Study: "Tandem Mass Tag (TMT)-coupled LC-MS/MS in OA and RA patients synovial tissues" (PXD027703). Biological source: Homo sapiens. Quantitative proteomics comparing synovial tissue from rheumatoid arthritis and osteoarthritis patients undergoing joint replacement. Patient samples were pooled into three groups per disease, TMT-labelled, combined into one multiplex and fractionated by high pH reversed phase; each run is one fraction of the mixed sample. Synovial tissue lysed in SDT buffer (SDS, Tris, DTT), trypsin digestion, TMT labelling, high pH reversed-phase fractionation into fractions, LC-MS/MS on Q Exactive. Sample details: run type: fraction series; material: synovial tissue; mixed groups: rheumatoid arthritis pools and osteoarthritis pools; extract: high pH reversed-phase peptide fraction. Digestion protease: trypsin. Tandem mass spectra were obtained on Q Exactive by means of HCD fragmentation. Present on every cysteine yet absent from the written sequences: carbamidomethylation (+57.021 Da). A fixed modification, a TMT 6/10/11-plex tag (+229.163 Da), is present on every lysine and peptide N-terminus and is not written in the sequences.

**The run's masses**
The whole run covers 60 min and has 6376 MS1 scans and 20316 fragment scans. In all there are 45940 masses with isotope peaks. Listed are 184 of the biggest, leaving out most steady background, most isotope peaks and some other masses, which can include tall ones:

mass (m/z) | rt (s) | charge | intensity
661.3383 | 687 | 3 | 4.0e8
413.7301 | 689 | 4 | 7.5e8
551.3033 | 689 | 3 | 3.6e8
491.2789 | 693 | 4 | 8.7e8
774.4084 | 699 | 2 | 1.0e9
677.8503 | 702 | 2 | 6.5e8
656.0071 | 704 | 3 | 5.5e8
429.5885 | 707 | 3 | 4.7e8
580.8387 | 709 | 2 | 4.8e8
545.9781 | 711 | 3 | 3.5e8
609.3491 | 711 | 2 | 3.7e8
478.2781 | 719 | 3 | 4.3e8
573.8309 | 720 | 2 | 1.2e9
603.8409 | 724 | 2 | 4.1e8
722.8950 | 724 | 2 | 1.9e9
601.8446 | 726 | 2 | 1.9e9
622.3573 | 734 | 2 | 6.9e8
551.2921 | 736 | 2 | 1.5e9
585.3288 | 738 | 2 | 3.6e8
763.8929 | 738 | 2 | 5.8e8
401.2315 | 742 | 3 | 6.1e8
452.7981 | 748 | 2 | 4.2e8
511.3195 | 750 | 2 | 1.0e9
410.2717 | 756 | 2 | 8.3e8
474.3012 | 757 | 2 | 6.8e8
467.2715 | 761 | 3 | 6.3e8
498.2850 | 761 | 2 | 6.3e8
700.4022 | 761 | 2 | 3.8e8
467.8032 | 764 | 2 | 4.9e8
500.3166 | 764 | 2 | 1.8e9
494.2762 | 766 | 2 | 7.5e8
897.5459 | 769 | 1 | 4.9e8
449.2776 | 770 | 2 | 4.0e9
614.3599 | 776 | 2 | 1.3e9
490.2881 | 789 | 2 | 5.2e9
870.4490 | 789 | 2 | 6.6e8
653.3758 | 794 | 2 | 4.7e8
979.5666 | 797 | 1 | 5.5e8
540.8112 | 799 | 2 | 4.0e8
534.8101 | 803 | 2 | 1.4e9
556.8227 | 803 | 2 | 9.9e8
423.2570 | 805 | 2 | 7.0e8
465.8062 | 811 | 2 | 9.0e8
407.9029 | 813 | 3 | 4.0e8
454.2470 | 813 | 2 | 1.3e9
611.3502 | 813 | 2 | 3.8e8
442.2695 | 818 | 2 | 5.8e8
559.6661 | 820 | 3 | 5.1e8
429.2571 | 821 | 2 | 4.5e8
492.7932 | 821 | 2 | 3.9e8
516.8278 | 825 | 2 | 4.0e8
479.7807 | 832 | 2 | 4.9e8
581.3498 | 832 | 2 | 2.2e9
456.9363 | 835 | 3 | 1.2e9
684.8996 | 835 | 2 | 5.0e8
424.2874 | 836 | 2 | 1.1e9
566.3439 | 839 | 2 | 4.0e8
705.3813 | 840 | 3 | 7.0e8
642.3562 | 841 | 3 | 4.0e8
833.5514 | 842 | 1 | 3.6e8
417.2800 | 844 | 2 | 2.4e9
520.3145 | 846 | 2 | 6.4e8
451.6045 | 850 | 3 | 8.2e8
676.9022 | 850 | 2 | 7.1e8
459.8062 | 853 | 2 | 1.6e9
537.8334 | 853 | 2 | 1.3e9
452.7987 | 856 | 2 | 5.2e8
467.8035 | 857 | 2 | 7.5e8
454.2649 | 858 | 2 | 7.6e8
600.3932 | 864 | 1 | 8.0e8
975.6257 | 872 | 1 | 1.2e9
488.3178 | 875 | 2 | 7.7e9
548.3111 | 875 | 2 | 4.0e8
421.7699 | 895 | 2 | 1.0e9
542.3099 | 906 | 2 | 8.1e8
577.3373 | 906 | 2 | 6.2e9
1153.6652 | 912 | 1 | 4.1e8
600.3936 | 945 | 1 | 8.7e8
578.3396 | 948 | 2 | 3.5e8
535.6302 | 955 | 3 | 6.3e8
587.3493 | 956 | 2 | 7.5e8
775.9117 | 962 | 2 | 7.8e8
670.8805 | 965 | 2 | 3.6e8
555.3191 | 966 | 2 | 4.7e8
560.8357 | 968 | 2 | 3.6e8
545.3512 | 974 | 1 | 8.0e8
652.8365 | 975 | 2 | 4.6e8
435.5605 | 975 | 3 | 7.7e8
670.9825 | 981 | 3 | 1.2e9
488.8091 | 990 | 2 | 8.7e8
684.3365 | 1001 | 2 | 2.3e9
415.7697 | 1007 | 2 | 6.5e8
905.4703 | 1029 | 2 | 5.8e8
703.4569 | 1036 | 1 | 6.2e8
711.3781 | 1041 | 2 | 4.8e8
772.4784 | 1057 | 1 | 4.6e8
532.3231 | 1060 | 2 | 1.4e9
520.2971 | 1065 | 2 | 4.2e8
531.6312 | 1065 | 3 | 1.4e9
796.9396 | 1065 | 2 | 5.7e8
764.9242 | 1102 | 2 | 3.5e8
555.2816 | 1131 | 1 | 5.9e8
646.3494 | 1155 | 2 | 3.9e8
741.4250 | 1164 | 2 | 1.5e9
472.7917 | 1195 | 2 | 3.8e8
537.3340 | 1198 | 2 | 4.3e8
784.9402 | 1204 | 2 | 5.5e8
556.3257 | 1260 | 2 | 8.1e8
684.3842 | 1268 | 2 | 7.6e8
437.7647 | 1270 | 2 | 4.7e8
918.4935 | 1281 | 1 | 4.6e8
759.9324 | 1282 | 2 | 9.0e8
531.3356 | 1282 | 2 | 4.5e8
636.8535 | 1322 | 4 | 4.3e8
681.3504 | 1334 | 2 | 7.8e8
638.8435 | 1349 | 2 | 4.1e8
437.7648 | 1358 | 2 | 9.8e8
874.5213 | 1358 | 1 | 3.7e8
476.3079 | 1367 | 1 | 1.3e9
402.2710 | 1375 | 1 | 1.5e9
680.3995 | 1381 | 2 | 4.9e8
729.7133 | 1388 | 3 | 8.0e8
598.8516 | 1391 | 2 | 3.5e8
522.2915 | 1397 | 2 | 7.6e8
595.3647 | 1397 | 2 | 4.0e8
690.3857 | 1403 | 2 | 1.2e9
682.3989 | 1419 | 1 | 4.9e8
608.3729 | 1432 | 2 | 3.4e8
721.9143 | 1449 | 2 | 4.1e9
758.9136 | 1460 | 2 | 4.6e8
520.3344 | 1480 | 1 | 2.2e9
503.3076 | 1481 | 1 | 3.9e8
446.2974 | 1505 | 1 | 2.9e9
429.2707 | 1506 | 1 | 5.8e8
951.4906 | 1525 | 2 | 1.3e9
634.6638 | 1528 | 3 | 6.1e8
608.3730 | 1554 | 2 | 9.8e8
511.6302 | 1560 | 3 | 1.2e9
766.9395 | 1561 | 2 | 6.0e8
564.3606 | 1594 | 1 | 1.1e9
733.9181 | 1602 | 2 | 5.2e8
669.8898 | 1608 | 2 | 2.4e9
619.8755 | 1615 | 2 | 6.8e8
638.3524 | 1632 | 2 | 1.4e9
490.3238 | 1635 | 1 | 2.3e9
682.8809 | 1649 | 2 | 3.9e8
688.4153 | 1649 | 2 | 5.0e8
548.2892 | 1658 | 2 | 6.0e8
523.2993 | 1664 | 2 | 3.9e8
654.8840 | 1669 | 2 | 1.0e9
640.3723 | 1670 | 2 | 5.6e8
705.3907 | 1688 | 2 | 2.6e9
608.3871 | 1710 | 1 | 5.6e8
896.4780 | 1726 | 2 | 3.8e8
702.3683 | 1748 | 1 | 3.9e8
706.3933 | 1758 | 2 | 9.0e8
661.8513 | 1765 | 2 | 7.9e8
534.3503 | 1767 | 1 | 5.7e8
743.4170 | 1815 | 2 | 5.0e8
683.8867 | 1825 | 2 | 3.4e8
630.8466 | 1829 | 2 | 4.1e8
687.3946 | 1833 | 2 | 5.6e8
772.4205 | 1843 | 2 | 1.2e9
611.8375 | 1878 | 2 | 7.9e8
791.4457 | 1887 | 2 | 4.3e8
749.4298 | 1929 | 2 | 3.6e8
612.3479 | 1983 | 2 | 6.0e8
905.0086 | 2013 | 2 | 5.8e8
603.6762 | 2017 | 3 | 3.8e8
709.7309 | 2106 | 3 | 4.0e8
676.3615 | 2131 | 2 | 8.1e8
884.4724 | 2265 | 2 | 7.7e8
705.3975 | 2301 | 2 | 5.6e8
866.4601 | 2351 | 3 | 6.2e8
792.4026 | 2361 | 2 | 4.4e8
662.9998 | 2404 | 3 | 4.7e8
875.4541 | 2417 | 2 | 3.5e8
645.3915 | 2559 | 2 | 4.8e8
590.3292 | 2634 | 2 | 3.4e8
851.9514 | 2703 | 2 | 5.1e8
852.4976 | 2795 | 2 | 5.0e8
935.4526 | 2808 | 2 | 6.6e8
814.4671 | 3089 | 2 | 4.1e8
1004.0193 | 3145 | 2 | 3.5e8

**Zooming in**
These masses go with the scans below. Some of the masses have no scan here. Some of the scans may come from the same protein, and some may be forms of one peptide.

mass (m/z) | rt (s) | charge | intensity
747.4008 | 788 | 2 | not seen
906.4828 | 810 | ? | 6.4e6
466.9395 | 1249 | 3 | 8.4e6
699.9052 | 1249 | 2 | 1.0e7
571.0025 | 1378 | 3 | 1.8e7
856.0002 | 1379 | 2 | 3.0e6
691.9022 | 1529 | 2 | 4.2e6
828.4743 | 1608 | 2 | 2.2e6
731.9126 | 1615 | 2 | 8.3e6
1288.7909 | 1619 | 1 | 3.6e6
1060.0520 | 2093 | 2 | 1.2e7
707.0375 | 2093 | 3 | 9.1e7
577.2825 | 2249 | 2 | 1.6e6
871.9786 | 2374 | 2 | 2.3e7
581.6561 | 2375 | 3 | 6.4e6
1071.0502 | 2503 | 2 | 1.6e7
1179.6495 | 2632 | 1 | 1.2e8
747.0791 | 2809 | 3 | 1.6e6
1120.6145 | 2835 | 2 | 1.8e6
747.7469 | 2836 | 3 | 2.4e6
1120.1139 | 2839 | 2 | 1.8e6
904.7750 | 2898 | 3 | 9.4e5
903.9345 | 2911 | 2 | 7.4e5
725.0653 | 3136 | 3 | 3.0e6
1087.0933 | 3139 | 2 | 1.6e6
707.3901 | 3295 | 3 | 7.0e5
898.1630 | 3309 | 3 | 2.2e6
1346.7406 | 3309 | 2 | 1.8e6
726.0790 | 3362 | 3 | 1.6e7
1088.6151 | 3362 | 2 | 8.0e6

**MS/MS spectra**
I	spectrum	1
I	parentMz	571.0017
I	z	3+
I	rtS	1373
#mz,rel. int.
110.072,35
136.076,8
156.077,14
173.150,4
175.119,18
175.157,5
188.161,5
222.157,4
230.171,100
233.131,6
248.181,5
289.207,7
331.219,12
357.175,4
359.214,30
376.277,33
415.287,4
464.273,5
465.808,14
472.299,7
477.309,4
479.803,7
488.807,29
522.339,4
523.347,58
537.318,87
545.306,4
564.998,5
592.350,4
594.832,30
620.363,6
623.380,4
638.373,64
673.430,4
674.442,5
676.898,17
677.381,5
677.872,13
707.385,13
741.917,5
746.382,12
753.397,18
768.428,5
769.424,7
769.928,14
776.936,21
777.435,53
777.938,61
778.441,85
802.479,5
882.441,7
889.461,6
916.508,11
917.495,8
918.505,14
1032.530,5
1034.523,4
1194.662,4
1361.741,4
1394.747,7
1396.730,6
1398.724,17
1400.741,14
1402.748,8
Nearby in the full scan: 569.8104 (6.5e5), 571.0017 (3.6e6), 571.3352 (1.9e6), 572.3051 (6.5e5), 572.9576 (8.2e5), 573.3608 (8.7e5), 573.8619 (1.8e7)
Call: EIKEN[Deamidated]DFK
Probability: 0.99
Source protein: Asporin (ASPN, Q9BXN1)
Ion assignments:
230.171: intact tag
331.219: a1
359.214: b1
376.277: y1
415.287: b3(2+)
472.299: b2
479.803: b4(2+)
523.347: y2
537.318: b5(2+)
564.998: parent-18(3+)
594.832: b6(2+)
620.363: y3-18
638.373: y3
676.898: y7(2+)
753.397: y4
882.441: y5

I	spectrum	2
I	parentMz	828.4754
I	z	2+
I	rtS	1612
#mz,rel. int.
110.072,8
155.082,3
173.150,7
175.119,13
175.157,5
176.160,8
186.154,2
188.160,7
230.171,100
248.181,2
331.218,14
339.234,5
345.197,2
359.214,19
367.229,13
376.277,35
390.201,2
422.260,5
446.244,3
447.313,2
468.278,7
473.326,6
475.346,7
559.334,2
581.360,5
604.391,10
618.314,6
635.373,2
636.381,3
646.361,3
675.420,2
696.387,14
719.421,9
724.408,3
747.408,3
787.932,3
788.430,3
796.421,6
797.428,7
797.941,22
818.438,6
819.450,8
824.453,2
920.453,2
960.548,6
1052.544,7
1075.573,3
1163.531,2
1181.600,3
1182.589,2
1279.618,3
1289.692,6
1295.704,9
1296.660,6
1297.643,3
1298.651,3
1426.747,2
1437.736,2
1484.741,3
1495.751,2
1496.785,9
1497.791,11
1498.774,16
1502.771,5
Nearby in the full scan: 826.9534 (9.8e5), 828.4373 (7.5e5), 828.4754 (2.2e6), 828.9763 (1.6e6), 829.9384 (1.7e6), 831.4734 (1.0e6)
Call: HTLN[Deamidated]QIDEVK
Probability: 0.99
Source protein: Alpha-2-HS-glycoprotein (AHSG, P02765)
Ion assignments:
110.072: H immonium
230.171: intact tag
339.234: a1
367.229: b1
376.277: y1
468.278: b2
475.346: y2
581.360: b3
604.391: y3
696.387: b4
719.421: y4
824.453: b5
960.548: y6
1052.544: b7
1075.573: y7
1181.600: b8
1289.692: y9

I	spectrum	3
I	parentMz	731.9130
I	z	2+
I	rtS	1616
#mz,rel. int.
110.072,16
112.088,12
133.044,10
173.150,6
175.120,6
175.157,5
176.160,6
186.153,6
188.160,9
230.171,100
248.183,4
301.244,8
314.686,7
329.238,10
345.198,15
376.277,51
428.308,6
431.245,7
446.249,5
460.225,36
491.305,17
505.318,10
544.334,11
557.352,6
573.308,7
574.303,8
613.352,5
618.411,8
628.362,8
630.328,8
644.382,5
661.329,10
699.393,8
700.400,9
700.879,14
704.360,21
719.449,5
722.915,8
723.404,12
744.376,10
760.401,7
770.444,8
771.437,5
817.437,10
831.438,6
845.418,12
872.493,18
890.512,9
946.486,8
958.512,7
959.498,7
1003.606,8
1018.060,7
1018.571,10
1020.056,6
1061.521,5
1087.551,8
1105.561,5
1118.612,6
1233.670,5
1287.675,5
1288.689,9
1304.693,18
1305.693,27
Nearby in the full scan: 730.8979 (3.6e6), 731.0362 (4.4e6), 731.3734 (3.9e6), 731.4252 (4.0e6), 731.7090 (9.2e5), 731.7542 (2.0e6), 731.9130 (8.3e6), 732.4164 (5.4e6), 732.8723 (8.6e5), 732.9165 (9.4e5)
Call: DDLGNTLEK
Probability: 0.99
Source protein: a variant or close relative of Core histone macro-H2A.1 (MACROH2A1, O75367)
Ion assignments:
230.171: intact tag
345.198: b1
376.277: y1
460.225: b2
505.318: y2
573.308: b3
618.411: y3
630.328: b4
719.449: y4
722.915: parent-18(2+)
723.404: parent-17(2+)
744.376: b5
845.418: b6
872.493: y6-18
890.512: y6
958.512: b7
1003.606: y7
1087.551: b8
1118.612: y8

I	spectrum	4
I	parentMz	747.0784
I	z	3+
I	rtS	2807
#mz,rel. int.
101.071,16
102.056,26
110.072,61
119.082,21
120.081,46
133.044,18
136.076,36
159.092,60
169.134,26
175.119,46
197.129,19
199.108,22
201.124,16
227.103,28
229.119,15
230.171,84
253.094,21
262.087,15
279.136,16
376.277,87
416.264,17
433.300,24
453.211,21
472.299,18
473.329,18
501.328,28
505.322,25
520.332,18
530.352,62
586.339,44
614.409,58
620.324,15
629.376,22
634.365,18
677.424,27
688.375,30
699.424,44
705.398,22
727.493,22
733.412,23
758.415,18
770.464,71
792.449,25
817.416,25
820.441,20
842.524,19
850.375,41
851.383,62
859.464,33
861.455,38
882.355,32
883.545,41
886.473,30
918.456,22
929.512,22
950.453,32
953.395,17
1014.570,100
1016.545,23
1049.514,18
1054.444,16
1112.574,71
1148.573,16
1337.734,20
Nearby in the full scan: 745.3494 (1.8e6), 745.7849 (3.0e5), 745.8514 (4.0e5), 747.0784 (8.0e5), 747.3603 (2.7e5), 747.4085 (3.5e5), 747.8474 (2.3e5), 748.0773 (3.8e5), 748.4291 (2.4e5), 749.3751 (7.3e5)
Call: GLTLLDGDLPEQENVLQR
Probability: 0.99
Source protein: Perilipin-1 (PLIN1, O60240)
Ion assignments:
101.071: Q immonium
102.056: E immonium
175.119: y1
230.171: intact tag
416.264: y3
473.329: a3
501.328: b3
614.409: b4
629.376: y5
727.493: b5
758.415: y6
842.524: b6
886.473: y7
1014.570: b8
1112.574: y9

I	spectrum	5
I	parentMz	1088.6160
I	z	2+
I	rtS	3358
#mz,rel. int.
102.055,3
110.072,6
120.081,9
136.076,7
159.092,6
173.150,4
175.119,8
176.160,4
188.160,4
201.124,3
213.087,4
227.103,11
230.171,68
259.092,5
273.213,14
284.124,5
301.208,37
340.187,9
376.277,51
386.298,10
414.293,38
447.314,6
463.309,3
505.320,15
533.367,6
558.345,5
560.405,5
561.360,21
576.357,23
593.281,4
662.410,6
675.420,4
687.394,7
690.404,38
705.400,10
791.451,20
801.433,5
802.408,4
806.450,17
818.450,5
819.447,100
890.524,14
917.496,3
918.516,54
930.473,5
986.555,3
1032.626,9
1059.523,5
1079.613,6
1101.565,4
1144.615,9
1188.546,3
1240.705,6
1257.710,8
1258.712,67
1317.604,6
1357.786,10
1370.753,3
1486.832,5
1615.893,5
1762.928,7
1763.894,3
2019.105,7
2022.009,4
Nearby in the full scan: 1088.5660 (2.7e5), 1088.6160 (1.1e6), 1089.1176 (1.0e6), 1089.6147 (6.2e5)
Call: ALFEEVPELLTEAEK
Probability: 0.99
Source protein: Bifunctional purine biosynthesis protein ATIC (ATIC, P31939)
Ion assignments:
102.055: E immonium
120.081: F immonium
227.103: internal PE
230.171: intact tag
259.092: internal EE
273.213: a1
301.208: b1
340.187: internal PEL
376.277: y1
386.298: a2
414.293: b2
505.320: y2
533.367: a3
558.345: y3-18
561.360: b3
576.357: y3
662.410: a4
687.394: y4-18
690.404: b4
705.400: y4
791.451: a5
801.433: b5-18
806.450: y5
819.447: b5
890.524: a6
918.516: b6
1032.626: y7
1079.613: parent-18(2+)
1144.615: b8
1240.705: y9-18
1257.710: b9
1258.712: y9
1357.786: y10
1486.832: y11
1762.928: y13

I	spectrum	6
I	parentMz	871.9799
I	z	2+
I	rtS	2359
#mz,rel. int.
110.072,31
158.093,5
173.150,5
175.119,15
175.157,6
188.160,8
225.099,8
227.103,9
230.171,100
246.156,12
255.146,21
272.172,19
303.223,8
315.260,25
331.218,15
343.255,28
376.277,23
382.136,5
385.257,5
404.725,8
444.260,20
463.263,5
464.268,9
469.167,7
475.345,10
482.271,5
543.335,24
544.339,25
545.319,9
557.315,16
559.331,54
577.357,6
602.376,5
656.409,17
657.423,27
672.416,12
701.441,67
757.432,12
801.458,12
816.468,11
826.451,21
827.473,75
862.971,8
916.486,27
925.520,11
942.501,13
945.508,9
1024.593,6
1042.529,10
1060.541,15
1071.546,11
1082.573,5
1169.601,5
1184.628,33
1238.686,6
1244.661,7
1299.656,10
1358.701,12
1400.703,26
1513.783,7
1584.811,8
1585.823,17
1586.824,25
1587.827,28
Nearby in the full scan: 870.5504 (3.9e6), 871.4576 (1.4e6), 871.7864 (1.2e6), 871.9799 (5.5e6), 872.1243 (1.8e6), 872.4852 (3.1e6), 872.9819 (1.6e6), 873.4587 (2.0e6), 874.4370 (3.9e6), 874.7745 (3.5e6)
Call: ITDIEN[Deamidated]GSLANIPR
Probability: 0.99
Source protein: Asporin (ASPN, Q9BXN1)
Ion assignments:
158.093: y1-17
175.119: y1
230.171: intact tag
255.146: y2-17
272.172: y2
315.260: a1
343.255: b1
385.257: y3
482.271: y4-17
559.331: b3
672.416: b4
801.458: b5
827.473: y8
862.971: parent-18(2+)
916.486: b6
942.501: y9
1042.529: b8-18
1060.541: b8
1071.546: y10
1184.628: y11
1244.661: b10
1299.656: y12
1358.701: b11
1400.703: y13

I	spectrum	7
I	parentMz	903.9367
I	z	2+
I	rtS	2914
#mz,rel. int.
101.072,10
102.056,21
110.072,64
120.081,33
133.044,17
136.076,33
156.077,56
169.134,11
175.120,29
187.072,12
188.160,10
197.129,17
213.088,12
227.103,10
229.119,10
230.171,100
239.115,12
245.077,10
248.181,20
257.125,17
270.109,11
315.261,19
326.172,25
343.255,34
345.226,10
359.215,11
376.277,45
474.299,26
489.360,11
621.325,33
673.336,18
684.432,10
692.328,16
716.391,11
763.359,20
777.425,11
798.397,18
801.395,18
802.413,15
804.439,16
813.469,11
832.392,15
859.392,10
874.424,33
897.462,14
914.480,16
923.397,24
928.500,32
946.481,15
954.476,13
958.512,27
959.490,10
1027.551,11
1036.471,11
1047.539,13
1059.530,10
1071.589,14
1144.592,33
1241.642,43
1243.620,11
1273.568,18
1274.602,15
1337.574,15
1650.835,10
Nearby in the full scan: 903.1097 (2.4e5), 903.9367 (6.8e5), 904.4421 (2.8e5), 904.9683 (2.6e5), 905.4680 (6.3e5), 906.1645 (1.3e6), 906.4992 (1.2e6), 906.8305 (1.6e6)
Call: IMPLEDMNEFTTH
Probability: 0.99
Source protein: Replication protein A 32 kDa subunit (RPA2, P15927)
Ion assignments:
102.056: E immonium
110.072: H immonium
120.081: F immonium
156.077: y1
230.171: intact tag
239.115: y2-18
257.125: y2
315.261: a1
343.255: b1
474.299: b2
684.432: b4
813.469: b5
928.500: b6
1059.530: b7

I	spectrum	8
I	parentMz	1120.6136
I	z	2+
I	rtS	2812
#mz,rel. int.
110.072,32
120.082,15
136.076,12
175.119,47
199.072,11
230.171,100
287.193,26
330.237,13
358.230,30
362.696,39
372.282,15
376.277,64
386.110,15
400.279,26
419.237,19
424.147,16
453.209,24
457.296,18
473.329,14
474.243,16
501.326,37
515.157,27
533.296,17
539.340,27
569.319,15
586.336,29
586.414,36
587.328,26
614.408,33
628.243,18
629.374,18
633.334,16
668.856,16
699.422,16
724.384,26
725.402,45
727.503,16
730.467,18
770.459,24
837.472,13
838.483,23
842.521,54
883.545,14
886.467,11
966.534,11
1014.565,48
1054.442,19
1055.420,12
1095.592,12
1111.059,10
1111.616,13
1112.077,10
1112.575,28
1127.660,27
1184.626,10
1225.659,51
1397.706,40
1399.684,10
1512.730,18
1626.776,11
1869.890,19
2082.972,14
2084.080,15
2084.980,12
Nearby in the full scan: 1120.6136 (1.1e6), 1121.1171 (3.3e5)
Call: GLTLLDGDLPEQENVLQR via the M+1 peak
Probability: 0.99
Source protein: Perilipin-1 (PLIN1, O60240)
Ion assignments:
175.119: y1
230.171: intact tag
287.193: b1
372.282: a2
400.279: b2
473.329: a3
501.326: b3
586.414: a4
614.408: b4
629.374: y5
727.503: b5
842.521: b6
886.467: y7
1014.565: b8
1112.575: y9
1127.660: b9
1225.659: y10
1397.706: y12
1512.730: y13

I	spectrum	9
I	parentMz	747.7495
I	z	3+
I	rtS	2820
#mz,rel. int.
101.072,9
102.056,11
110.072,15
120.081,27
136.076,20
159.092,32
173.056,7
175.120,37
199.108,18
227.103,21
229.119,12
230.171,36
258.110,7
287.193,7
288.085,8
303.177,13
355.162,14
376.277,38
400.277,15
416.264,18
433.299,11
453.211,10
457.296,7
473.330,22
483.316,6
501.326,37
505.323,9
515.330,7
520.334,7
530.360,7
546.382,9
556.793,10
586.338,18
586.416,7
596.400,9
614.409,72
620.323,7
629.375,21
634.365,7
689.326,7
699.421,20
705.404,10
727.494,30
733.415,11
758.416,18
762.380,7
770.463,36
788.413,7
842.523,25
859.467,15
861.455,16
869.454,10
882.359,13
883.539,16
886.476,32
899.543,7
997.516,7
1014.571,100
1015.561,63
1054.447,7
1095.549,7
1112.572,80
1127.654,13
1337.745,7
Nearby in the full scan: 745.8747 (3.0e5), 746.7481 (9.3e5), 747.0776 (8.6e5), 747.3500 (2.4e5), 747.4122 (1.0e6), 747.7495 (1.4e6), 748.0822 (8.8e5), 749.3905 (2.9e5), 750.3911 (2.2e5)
Call: GLTLLDGDLPEQENVLQR via the M+2 peak
Probability: 0.99
Source protein: Perilipin-1 (PLIN1, O60240)
Ion assignments:
101.072: Q immonium
102.056: E immonium
173.056: internal DG
175.120: y1
199.108: internal PE-28
227.103: internal PE
229.119: internal LD
230.171: intact tag
258.110: internal EQ
287.193: b1
288.085: internal DGD
303.177: y2
355.162: internal PEQ
400.277: b2
416.264: y3
473.330: a3
483.316: b3-18
501.326: b3
515.330: y4
556.793: y9(2+)
586.416: a4
596.400: b4-18
614.409: b4
629.375: y5
727.494: b5
758.416: y6
842.523: b6
869.454: y7-17
886.476: y7
899.543: b7
997.516: y8-18
1014.571: b8
1095.549: y9-17
1112.572: y9
1127.654: b9

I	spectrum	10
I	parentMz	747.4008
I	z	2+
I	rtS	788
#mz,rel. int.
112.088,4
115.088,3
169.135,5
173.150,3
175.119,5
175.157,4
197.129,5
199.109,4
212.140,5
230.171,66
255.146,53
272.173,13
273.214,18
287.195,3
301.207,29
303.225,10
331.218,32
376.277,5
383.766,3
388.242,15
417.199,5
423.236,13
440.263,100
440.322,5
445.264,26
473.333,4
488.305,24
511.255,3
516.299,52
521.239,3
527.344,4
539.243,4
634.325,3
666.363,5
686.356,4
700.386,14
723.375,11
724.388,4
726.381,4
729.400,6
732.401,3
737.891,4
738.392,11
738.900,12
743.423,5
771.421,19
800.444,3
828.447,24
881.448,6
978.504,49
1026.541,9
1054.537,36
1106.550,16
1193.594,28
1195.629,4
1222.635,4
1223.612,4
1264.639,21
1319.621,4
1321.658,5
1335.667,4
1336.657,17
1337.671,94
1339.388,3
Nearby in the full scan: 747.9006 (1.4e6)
Call: ASGAPSAGPEPAPR
Probability: 0.99
Source protein: Perilipin-1 (PLIN1, O60240)
Ion assignments:
112.088: R-17 immonium
175.119: y1
230.171: intact tag
255.146: y2-17
272.173: y2
273.214: a1
301.207: b1
388.242: b2
423.236: y4-17
440.263: y4
445.264: b3
488.305: a4
516.299: b4
666.363: y6
700.386: b6
723.375: y7
738.392: parent-18(2+)
738.900: parent-17(2+)
743.423: a7
771.421: b7
800.444: a8
828.447: b8
881.448: y9
978.504: y10
1026.541: a10
1054.537: b10
1106.550: y12
1193.594: y13
1222.635: b12

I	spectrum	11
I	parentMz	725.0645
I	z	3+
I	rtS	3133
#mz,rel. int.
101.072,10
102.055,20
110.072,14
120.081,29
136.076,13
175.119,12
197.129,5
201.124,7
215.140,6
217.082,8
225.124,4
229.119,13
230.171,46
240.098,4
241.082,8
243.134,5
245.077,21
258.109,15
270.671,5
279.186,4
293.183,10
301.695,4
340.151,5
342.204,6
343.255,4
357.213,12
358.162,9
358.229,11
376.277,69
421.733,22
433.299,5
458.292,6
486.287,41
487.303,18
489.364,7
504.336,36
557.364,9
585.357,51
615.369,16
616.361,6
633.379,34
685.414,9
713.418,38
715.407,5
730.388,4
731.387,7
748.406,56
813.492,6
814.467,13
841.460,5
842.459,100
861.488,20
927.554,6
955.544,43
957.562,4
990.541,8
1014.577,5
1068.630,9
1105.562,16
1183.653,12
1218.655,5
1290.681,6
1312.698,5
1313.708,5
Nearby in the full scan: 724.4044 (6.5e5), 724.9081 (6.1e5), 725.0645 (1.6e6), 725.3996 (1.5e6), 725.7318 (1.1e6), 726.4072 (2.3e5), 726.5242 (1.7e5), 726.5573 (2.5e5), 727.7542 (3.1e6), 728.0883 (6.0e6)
Call: QQVQELLDELDEQK
Probability: 0.99
Source protein: Epidermal growth factor receptor substrate 15 (EPS15, P42566)
Ion assignments:
101.072: Q immonium
102.055: E immonium
201.124: internal LD-28
215.140: internal EL-28
217.082: internal DE-28
225.124: internal EL-18
229.119: internal LD
230.171: intact tag
240.098: internal QE-18
243.134: internal EL
245.077: internal DE
258.109: internal QE
340.151: internal LDE-18
342.204: internal LLD
358.162: internal LDE
358.229: b1
376.277: y1
458.292: a2
486.287: b2
504.336: y2
557.364: a3
585.357: b3
615.369: y3-18
633.379: y3
713.418: b4
730.388: y4-18
748.406: y4
814.467: a5
842.459: b5
861.488: y5
927.554: a6
955.544: b6
990.541: y6
1068.630: b7
1105.562: y7
1183.653: b8
1218.655: y8
1312.698: b9
1313.708: y9-18

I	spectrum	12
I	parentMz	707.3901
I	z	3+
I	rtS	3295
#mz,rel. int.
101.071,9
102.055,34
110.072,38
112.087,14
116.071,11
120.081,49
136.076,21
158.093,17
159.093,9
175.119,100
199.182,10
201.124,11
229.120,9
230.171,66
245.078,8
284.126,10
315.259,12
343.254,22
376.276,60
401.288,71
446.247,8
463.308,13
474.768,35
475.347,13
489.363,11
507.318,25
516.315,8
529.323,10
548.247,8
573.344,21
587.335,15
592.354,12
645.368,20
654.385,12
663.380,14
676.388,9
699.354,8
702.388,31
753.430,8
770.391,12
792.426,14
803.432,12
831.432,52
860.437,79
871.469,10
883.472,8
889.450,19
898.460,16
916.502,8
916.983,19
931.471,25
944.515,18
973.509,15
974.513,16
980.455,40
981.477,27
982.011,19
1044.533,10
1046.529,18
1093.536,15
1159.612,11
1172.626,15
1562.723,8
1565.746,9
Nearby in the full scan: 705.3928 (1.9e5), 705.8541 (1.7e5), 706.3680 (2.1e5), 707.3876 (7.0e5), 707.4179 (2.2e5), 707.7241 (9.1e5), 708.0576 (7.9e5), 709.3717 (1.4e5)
Call: LTEEELLDREFDLLR
Probability: 0.99
Source protein: BMP-2-inducible protein kinase (BMP2K, Q9NSY1)
Ion assignments:
102.055: E immonium
112.087: R-17 immonium
120.081: F immonium
158.093: y1-17
175.119: y1
201.124: internal LD-28
229.120: internal LD
230.171: intact tag
315.259: a1
343.254: b1
401.288: y3
474.768: y7(2+)
516.315: y4
548.247: internal DREF
573.344: b3
645.368: y10(2+)
663.380: y5
702.388: b4
792.426: y6
803.432: a5
831.432: b5
860.437: b12(2+)
889.450: y14(2+)
916.983: b13(2+)
944.515: b6
1046.529: y8-17
1159.612: y9-17
1172.626: b8

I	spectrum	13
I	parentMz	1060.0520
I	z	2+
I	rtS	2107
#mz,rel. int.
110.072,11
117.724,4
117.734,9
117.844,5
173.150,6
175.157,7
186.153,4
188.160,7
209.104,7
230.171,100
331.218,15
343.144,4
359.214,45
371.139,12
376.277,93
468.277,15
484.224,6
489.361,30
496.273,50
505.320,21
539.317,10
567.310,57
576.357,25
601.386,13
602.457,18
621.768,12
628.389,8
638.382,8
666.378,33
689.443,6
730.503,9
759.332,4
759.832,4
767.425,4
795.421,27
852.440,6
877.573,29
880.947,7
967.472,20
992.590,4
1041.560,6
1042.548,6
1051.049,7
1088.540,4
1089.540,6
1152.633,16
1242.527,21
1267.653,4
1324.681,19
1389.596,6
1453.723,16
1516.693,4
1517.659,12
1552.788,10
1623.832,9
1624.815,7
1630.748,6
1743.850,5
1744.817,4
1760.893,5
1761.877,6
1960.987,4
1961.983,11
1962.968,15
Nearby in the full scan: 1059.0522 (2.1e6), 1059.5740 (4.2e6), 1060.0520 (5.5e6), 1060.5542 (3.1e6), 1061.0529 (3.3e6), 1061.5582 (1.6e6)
Call: EHAVEGDCDFQLLK
Probability: 0.99
Source protein: Alpha-2-HS-glycoprotein (AHSG, P02765)
Ion assignments:
110.072: H immonium
209.104: internal HA
230.171: intact tag
331.218: a1
359.214: b1
376.277: y1
468.277: a2
489.361: y2
496.273: b2
539.317: a3
567.310: b3
621.768: b9(2+)
638.382: a4
666.378: b4
730.503: y4
759.332: b11(2+)
759.832: b11(2+) isotope
767.425: a5
795.421: b5
852.440: b6
877.573: y5
880.947: y13(2+)
967.472: b7
1051.049: parent-18(2+)
1152.633: y7
1242.527: b9
1267.653: y8
1324.681: y9
1389.596: b10
1453.723: y10
1517.659: b11
1552.788: y11
1623.832: y12
1630.748: b12
1760.893: y13

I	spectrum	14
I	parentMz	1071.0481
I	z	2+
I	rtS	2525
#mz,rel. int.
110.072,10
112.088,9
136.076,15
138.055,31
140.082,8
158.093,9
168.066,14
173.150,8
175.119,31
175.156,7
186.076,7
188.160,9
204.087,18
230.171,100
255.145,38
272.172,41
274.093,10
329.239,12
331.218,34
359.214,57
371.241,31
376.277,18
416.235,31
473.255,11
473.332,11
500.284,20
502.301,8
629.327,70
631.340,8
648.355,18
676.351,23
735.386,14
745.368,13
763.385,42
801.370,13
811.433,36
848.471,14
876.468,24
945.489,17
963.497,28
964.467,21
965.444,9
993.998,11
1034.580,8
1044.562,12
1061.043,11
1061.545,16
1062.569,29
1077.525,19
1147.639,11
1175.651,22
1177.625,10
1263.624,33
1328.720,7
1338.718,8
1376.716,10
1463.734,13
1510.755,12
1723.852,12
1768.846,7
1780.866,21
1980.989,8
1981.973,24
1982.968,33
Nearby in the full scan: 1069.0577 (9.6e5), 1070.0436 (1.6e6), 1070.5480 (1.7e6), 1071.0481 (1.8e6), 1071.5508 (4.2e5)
Call: unassigned

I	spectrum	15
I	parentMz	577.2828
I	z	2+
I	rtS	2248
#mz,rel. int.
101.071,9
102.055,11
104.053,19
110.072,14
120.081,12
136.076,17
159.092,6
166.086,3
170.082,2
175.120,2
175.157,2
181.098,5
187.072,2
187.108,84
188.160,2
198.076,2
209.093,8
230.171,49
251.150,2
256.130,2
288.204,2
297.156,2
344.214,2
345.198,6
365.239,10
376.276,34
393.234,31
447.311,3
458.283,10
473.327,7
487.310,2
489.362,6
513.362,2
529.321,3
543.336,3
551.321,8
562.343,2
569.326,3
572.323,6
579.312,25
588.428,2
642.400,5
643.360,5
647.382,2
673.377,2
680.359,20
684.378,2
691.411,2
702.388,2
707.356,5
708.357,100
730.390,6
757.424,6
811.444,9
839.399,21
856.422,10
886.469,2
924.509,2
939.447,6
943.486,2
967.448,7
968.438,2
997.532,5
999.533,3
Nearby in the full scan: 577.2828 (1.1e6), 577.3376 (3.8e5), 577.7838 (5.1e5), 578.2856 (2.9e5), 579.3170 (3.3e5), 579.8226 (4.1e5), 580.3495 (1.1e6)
Call: YWEMQPA
Probability: 0.85
Source protein: Asporin (ASPN, Q9BXN1)
Ion assignments:
101.071: Q immonium
102.055: E immonium
104.053: M immonium
136.076: Y immonium
159.092: W immonium
187.108: y2
230.171: intact tag
297.156: y3-18
365.239: a1
393.234: b1
551.321: a2
579.312: b2
680.359: a3
708.357: b3
839.399: b4
967.448: b5

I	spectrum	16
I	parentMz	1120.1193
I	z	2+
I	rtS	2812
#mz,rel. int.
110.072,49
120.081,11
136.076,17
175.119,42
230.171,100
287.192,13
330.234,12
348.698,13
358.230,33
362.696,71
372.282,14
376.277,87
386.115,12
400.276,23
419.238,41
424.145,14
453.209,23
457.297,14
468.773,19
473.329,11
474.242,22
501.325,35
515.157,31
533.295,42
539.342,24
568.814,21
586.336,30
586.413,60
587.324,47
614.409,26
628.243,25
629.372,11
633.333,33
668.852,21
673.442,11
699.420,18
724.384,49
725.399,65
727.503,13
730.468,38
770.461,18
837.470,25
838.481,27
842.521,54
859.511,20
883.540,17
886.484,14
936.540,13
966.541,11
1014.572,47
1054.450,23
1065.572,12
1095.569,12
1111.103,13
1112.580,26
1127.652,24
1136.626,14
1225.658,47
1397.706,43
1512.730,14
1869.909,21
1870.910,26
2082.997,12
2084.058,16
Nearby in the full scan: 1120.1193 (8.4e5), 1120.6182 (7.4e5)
Same neutral mass as scan 4, at another charge and at about the same time. Shared peaks include that scan's b4, b5, b6, b8, y1, y5, y7 and y9.
Call: GLTLLDGDLPEQENVLQR
Probability: 0.90
Source protein: Perilipin-1 (PLIN1, O60240)
Ion assignments:
175.119: y1
230.171: intact tag
287.192: b1
372.282: a2
400.276: b2
473.329: a3
501.325: b3
586.413: a4
614.409: b4
629.372: y5
727.503: b5
842.521: b6
886.484: y7
1014.572: b8
1111.103: parent-18(2+)
1112.580: y9
1127.652: b9
1225.658: y10
1397.706: y12
1512.730: y13

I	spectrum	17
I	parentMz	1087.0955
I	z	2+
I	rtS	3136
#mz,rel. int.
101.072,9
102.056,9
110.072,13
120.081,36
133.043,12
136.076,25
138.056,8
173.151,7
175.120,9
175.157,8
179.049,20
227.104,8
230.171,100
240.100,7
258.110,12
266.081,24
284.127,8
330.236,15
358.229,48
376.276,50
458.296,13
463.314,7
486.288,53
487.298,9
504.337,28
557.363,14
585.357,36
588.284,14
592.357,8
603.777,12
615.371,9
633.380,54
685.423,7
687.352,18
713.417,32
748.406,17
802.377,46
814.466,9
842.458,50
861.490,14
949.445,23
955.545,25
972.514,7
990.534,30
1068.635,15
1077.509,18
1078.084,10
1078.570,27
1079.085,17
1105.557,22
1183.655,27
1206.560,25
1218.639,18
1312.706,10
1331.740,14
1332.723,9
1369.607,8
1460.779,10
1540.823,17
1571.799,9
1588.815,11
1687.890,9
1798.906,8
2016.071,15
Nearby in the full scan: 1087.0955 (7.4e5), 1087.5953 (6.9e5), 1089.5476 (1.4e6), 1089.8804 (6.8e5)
The same neutral mass as scan 11, at another charge and at about the same time. Recurring here: scan 11's y1, y2, y3, y4, y5, y6, y7 and y8.
Call: QQVQELLDELDEQK
Probability: 0.99
Source protein: Epidermal growth factor receptor substrate 15 (EPS15, P42566)
Ion assignments:
101.072: Q immonium
102.056: E immonium
230.171: intact tag
240.100: internal QE-18
258.110: internal QE
330.236: a1
358.229: b1
376.276: y1
458.296: a2
486.288: b2
504.337: y2
557.363: a3
585.357: b3
615.371: y3-18
633.380: y3
685.423: a4
713.417: b4
748.406: y4
814.466: a5
842.458: b5
861.490: y5
955.545: b6
972.514: y6-18
990.534: y6
1068.635: b7
1078.084: parent-18(2+)
1078.570: parent-17(2+)
1105.557: y7
1183.655: b8
1218.639: y8
1312.706: b9
1331.740: y9
1460.779: y10
1540.823: b11
1571.799: y11-17
1588.815: y11
1687.890: y12

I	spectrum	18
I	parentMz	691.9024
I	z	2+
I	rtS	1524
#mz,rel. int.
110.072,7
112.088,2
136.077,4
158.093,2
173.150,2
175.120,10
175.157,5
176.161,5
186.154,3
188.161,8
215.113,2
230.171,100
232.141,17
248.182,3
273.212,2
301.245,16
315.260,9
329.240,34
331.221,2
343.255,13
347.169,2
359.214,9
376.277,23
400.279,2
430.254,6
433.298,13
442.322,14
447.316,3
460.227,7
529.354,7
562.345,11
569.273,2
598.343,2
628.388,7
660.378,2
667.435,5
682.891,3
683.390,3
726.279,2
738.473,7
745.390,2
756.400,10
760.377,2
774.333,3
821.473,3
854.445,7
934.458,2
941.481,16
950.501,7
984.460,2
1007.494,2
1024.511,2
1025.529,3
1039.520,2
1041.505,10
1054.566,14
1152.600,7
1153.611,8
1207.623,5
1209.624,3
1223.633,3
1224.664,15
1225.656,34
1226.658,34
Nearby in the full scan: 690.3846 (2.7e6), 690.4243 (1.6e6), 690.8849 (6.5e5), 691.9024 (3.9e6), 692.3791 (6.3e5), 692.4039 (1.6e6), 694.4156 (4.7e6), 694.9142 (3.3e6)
Call: VISYEEGK
Probability: 0.99
Source protein: GTP-binding protein Rheb (RHEB, Q15382)
Ion assignments:
136.077: Y immonium
230.171: intact tag
301.245: a1
329.240: b1
376.277: y1
433.298: y2
442.322: b2
529.354: b3
562.345: y3
682.891: parent-18(2+)
683.390: parent-17(2+)
821.473: b5
854.445: y5
941.481: y6
950.501: b6
1054.566: y7

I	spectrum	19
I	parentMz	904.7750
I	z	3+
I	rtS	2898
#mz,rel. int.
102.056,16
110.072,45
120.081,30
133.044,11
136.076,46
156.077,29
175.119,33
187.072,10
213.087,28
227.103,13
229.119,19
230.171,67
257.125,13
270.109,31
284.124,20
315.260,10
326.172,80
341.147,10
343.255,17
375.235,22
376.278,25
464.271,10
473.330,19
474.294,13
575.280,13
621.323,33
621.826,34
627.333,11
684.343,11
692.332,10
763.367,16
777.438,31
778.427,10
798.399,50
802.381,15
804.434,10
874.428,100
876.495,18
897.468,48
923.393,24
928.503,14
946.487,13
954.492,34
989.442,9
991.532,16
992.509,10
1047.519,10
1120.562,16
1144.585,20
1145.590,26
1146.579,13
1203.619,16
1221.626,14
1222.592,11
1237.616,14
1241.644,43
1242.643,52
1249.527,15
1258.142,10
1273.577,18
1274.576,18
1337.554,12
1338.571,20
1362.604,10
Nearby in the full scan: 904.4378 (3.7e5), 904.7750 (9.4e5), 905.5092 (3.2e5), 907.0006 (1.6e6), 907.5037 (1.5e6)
Call: YAYGNVGPDALIEMDPEASDLSR
Probability: 0.99
Source protein: Cartilage acidic protein 1 (CRTAC1, Q9NQ79)
Ion assignments:
102.056: E immonium
136.076: Y immonium
175.119: y1
230.171: intact tag
270.109: internal GPD
284.124: internal PDA
341.147: internal GPDA
375.235: y3
464.271: b2
627.333: b3
798.399: b5
874.428: y8
897.468: b6
954.492: b7
989.442: y9
1237.616: b10
1249.527: y11
1362.604: y12

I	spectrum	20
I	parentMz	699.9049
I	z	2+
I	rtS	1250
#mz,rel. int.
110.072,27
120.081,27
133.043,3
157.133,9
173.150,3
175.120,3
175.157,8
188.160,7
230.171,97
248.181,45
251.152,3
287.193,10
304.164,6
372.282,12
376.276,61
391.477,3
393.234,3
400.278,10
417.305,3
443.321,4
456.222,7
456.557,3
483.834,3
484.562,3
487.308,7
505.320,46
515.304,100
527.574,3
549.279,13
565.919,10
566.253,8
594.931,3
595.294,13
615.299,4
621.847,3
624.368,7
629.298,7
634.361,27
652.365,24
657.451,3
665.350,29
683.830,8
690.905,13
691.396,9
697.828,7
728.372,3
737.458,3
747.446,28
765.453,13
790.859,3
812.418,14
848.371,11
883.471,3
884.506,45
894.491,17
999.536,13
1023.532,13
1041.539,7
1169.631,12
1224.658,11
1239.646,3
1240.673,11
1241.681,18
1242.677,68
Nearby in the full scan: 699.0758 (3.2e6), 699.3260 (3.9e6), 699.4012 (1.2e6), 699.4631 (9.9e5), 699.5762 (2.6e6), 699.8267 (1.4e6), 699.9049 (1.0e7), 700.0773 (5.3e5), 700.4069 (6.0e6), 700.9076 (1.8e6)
Call: GLDHLEEK
Probability: 0.99
Source protein: Perilipin-1 (PLIN1, O60240)
Ion assignments:
110.072: H immonium
230.171: intact tag
251.152: internal HL
287.193: b1
372.282: a2
376.276: y1
400.278: b2
487.308: a3
505.320: y2
515.304: b3
624.368: a4
634.361: y3
652.365: b4
690.905: parent-18(2+)
691.396: parent-17(2+)
737.458: a5
747.446: y4
765.453: b5
884.506: y5
894.491: b6
999.536: y6
1023.532: b7

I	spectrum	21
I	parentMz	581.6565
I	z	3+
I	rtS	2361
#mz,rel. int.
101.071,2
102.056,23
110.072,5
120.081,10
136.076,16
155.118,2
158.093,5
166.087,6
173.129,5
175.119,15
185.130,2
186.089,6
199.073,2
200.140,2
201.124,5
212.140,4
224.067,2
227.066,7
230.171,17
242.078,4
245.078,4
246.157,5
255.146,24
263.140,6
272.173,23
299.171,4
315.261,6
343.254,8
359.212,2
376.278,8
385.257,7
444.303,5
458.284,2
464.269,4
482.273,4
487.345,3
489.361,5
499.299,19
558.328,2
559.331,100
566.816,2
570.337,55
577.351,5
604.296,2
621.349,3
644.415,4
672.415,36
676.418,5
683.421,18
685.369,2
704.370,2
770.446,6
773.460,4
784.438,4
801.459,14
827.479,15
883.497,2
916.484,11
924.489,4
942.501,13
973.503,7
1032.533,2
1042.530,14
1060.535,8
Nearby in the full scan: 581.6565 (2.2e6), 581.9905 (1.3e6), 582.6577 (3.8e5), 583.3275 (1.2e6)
Same neutral mass as scan 6, in a different charge state and at about the same time. The peaks in common include scan 6's b5, b6, b8, y1, y2, y3, y8 and y9.
Call: ITDIEN[Deamidated]GSLANIPR
Probability: 0.99
Source protein: Asporin (ASPN, Q9BXN1)
Ion assignments:
102.056: E immonium
158.093: y1-17
173.129: internal SL-28
175.119: y1
185.130: internal LA
186.089: internal AN
201.124: internal SL
227.066: internal EN[Deamidated]-18
230.171: intact tag
245.078: internal EN[Deamidated]
255.146: y2-17
272.173: y2
299.171: internal LAN
315.261: a1
343.254: b1
385.257: y3
444.303: b2
482.273: y4-17
499.299: y4
559.331: b3
570.337: y5
644.415: a4
672.415: b4
683.421: y6
773.460: a5
801.459: b5
827.479: y8
916.484: b6
924.489: y9-18
942.501: y9
973.503: b7
1042.530: b8-18
1060.535: b8

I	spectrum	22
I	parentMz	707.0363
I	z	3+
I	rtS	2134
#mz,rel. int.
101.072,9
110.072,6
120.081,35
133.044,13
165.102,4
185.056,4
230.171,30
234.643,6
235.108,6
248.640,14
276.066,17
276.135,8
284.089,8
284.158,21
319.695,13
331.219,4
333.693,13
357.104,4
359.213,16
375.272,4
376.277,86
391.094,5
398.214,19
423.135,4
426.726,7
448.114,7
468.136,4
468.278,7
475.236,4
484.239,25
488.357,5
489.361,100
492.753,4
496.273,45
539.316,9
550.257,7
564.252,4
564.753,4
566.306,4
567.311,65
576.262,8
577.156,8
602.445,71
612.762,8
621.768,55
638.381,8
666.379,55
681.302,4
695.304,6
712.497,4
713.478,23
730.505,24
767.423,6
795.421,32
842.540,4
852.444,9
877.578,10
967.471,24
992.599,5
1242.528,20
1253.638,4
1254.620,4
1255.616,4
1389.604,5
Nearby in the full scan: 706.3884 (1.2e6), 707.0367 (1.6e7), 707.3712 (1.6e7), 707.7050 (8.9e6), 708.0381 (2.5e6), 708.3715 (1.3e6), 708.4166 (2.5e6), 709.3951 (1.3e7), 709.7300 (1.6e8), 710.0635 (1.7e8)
The same neutral mass as scan 13, in a different charge state and at about the same time. Shared peaks include scan 13's b7, b9, b9(2+), b10, y1, y2, y4 and y5.
Call: EHAVEGDCDFQLLK
Probability: 0.99
Source protein: Alpha-2-HS-glycoprotein (AHSG, P02765)
Ion assignments:
101.072: Q immonium
110.072: H immonium
120.081: F immonium
133.044: C(cam) immonium
230.171: intact tag
248.640: b2(2+)
276.066: internal DC
276.135: internal FQ
284.158: b3(2+)
331.219: a1
333.693: b4(2+)
359.213: b1
376.277: y1
391.094: internal DCD
398.214: b5(2+)
423.135: internal CDF
426.726: b6(2+)
448.114: internal GDCD
468.278: a2
475.236: b7-18(2+)
484.239: b7(2+)
489.361: y2
496.273: b2
539.316: a3
564.252: b8(2+)
564.753: b8(2+) isotope
567.311: b3
602.445: y3
612.762: b9-18(2+)
621.768: b9(2+)
638.381: a4
666.379: b4
695.304: b10(2+)
712.497: y4-18
713.478: y4-17
730.505: y4
767.423: a5
795.421: b5
852.444: b6
877.578: y5
967.471: b7
992.599: y6
1242.528: b9
1389.604: b10

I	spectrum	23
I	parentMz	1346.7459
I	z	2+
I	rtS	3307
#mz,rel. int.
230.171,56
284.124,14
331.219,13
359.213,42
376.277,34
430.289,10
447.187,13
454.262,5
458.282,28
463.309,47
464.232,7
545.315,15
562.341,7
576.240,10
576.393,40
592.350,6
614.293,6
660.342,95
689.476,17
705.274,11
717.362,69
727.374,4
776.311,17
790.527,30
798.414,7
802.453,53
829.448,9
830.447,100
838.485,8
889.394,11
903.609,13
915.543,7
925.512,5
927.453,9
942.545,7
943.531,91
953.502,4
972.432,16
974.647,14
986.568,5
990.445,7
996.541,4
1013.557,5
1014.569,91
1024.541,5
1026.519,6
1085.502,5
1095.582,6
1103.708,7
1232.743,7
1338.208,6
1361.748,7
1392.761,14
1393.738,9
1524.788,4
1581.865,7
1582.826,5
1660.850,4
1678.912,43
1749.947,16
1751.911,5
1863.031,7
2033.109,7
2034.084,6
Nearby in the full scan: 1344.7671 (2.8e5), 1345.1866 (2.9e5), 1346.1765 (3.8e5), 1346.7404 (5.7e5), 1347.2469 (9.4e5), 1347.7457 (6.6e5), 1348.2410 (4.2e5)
Call: EVSDGIIAPGYEEEALTILSK
Probability: 0.99
Source protein: Bifunctional purine biosynthesis protein ATIC (ATIC, P31939)
Ion assignments:
230.171: intact tag
331.219: a1
359.213: b1
376.277: y1
430.289: a2
447.187: internal PGYE
458.282: b2
463.309: y2
545.315: b3
576.393: y3
660.342: b4
689.476: y4
705.274: internal PGYEEE
717.362: b5
790.527: y5
802.453: a6
830.447: b6
903.609: y6
915.543: a7
943.531: b7
974.647: y7
986.568: a8
1014.569: b8
1232.743: y9
1581.865: y12
1678.912: y13
1749.947: y14
1863.031: y15

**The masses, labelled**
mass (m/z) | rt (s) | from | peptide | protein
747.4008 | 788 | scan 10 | ASGAPSAGPEPAPR | PLIN1
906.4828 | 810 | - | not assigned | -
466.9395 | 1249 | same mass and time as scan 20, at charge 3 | GLDHLEEK | PLIN1
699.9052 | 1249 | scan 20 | GLDHLEEK | PLIN1
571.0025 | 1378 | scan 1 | EIKEN[Deamidated]DFK | ASPN
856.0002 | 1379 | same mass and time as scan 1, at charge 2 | EIKEN[Deamidated]DFK | ASPN
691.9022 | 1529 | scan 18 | VISYEEGK | RHEB
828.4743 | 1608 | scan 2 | HTLN[Deamidated]QIDEVK | AHSG
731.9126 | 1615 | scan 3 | DDLGNTLEK | a variant or close relative of MACROH2A1
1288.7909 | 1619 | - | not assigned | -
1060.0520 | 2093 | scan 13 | EHAVEGDCDFQLLK | AHSG
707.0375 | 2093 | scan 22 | EHAVEGDCDFQLLK | AHSG
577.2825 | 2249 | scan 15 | YWEMQPA | ASPN
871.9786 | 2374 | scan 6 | ITDIEN[Deamidated]GSLANIPR | ASPN
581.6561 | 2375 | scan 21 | ITDIEN[Deamidated]GSLANIPR | ASPN
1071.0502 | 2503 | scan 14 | not assigned | -
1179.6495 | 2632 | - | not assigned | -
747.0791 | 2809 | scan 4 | GLTLLDGDLPEQENVLQR | PLIN1
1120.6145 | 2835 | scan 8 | GLTLLDGDLPEQENVLQR via the M+1 peak | PLIN1
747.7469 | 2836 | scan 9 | GLTLLDGDLPEQENVLQR via the M+2 peak | PLIN1
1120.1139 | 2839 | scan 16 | GLTLLDGDLPEQENVLQR | PLIN1
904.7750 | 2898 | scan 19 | YAYGNVGPDALIEMDPEASDLSR | CRTAC1
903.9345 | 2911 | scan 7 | IMPLEDMNEFTTH | RPA2
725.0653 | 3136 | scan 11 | QQVQELLDELDEQK | EPS15
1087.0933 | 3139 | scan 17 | QQVQELLDELDEQK | EPS15
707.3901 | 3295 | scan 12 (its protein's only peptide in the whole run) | LTEEELLDREFDLLR | BMP2K (rests on one peptide)
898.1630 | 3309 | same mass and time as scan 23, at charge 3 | EVSDGIIAPGYEEEALTILSK | ATIC
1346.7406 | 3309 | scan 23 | EVSDGIIAPGYEEEALTILSK | ATIC
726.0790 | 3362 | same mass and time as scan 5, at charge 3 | ALFEEVPELLTEAEK | ATIC
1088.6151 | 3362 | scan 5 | ALFEEVPELLTEAEK | ATIC

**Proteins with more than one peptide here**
- Scans 1, 6, 15 and 21: 3 peptides of Asporin (ASPN, Q9BXN1). These scans cover residues 116-123, 277-290 and 356-362 of its 380 residues.
- Scans 2, 13 and 22: 2 peptides of Alpha-2-HS-glycoprotein (AHSG, P02765). These scans cover residues 58-67 and 107-120 of its 367 residues.
- Scans 4, 8, 9, 10, 16 and 20: 3 peptides of Perilipin-1 (PLIN1, O60240). These scans cover residues 6-23, 94-101 and 435-448 of its 522 residues.
- Scans 5 and 23: 2 peptides of Bifunctional purine biosynthesis protein ATIC (ATIC, P31939). These scans cover residues 336-356 and 510-524 of its 592 residues.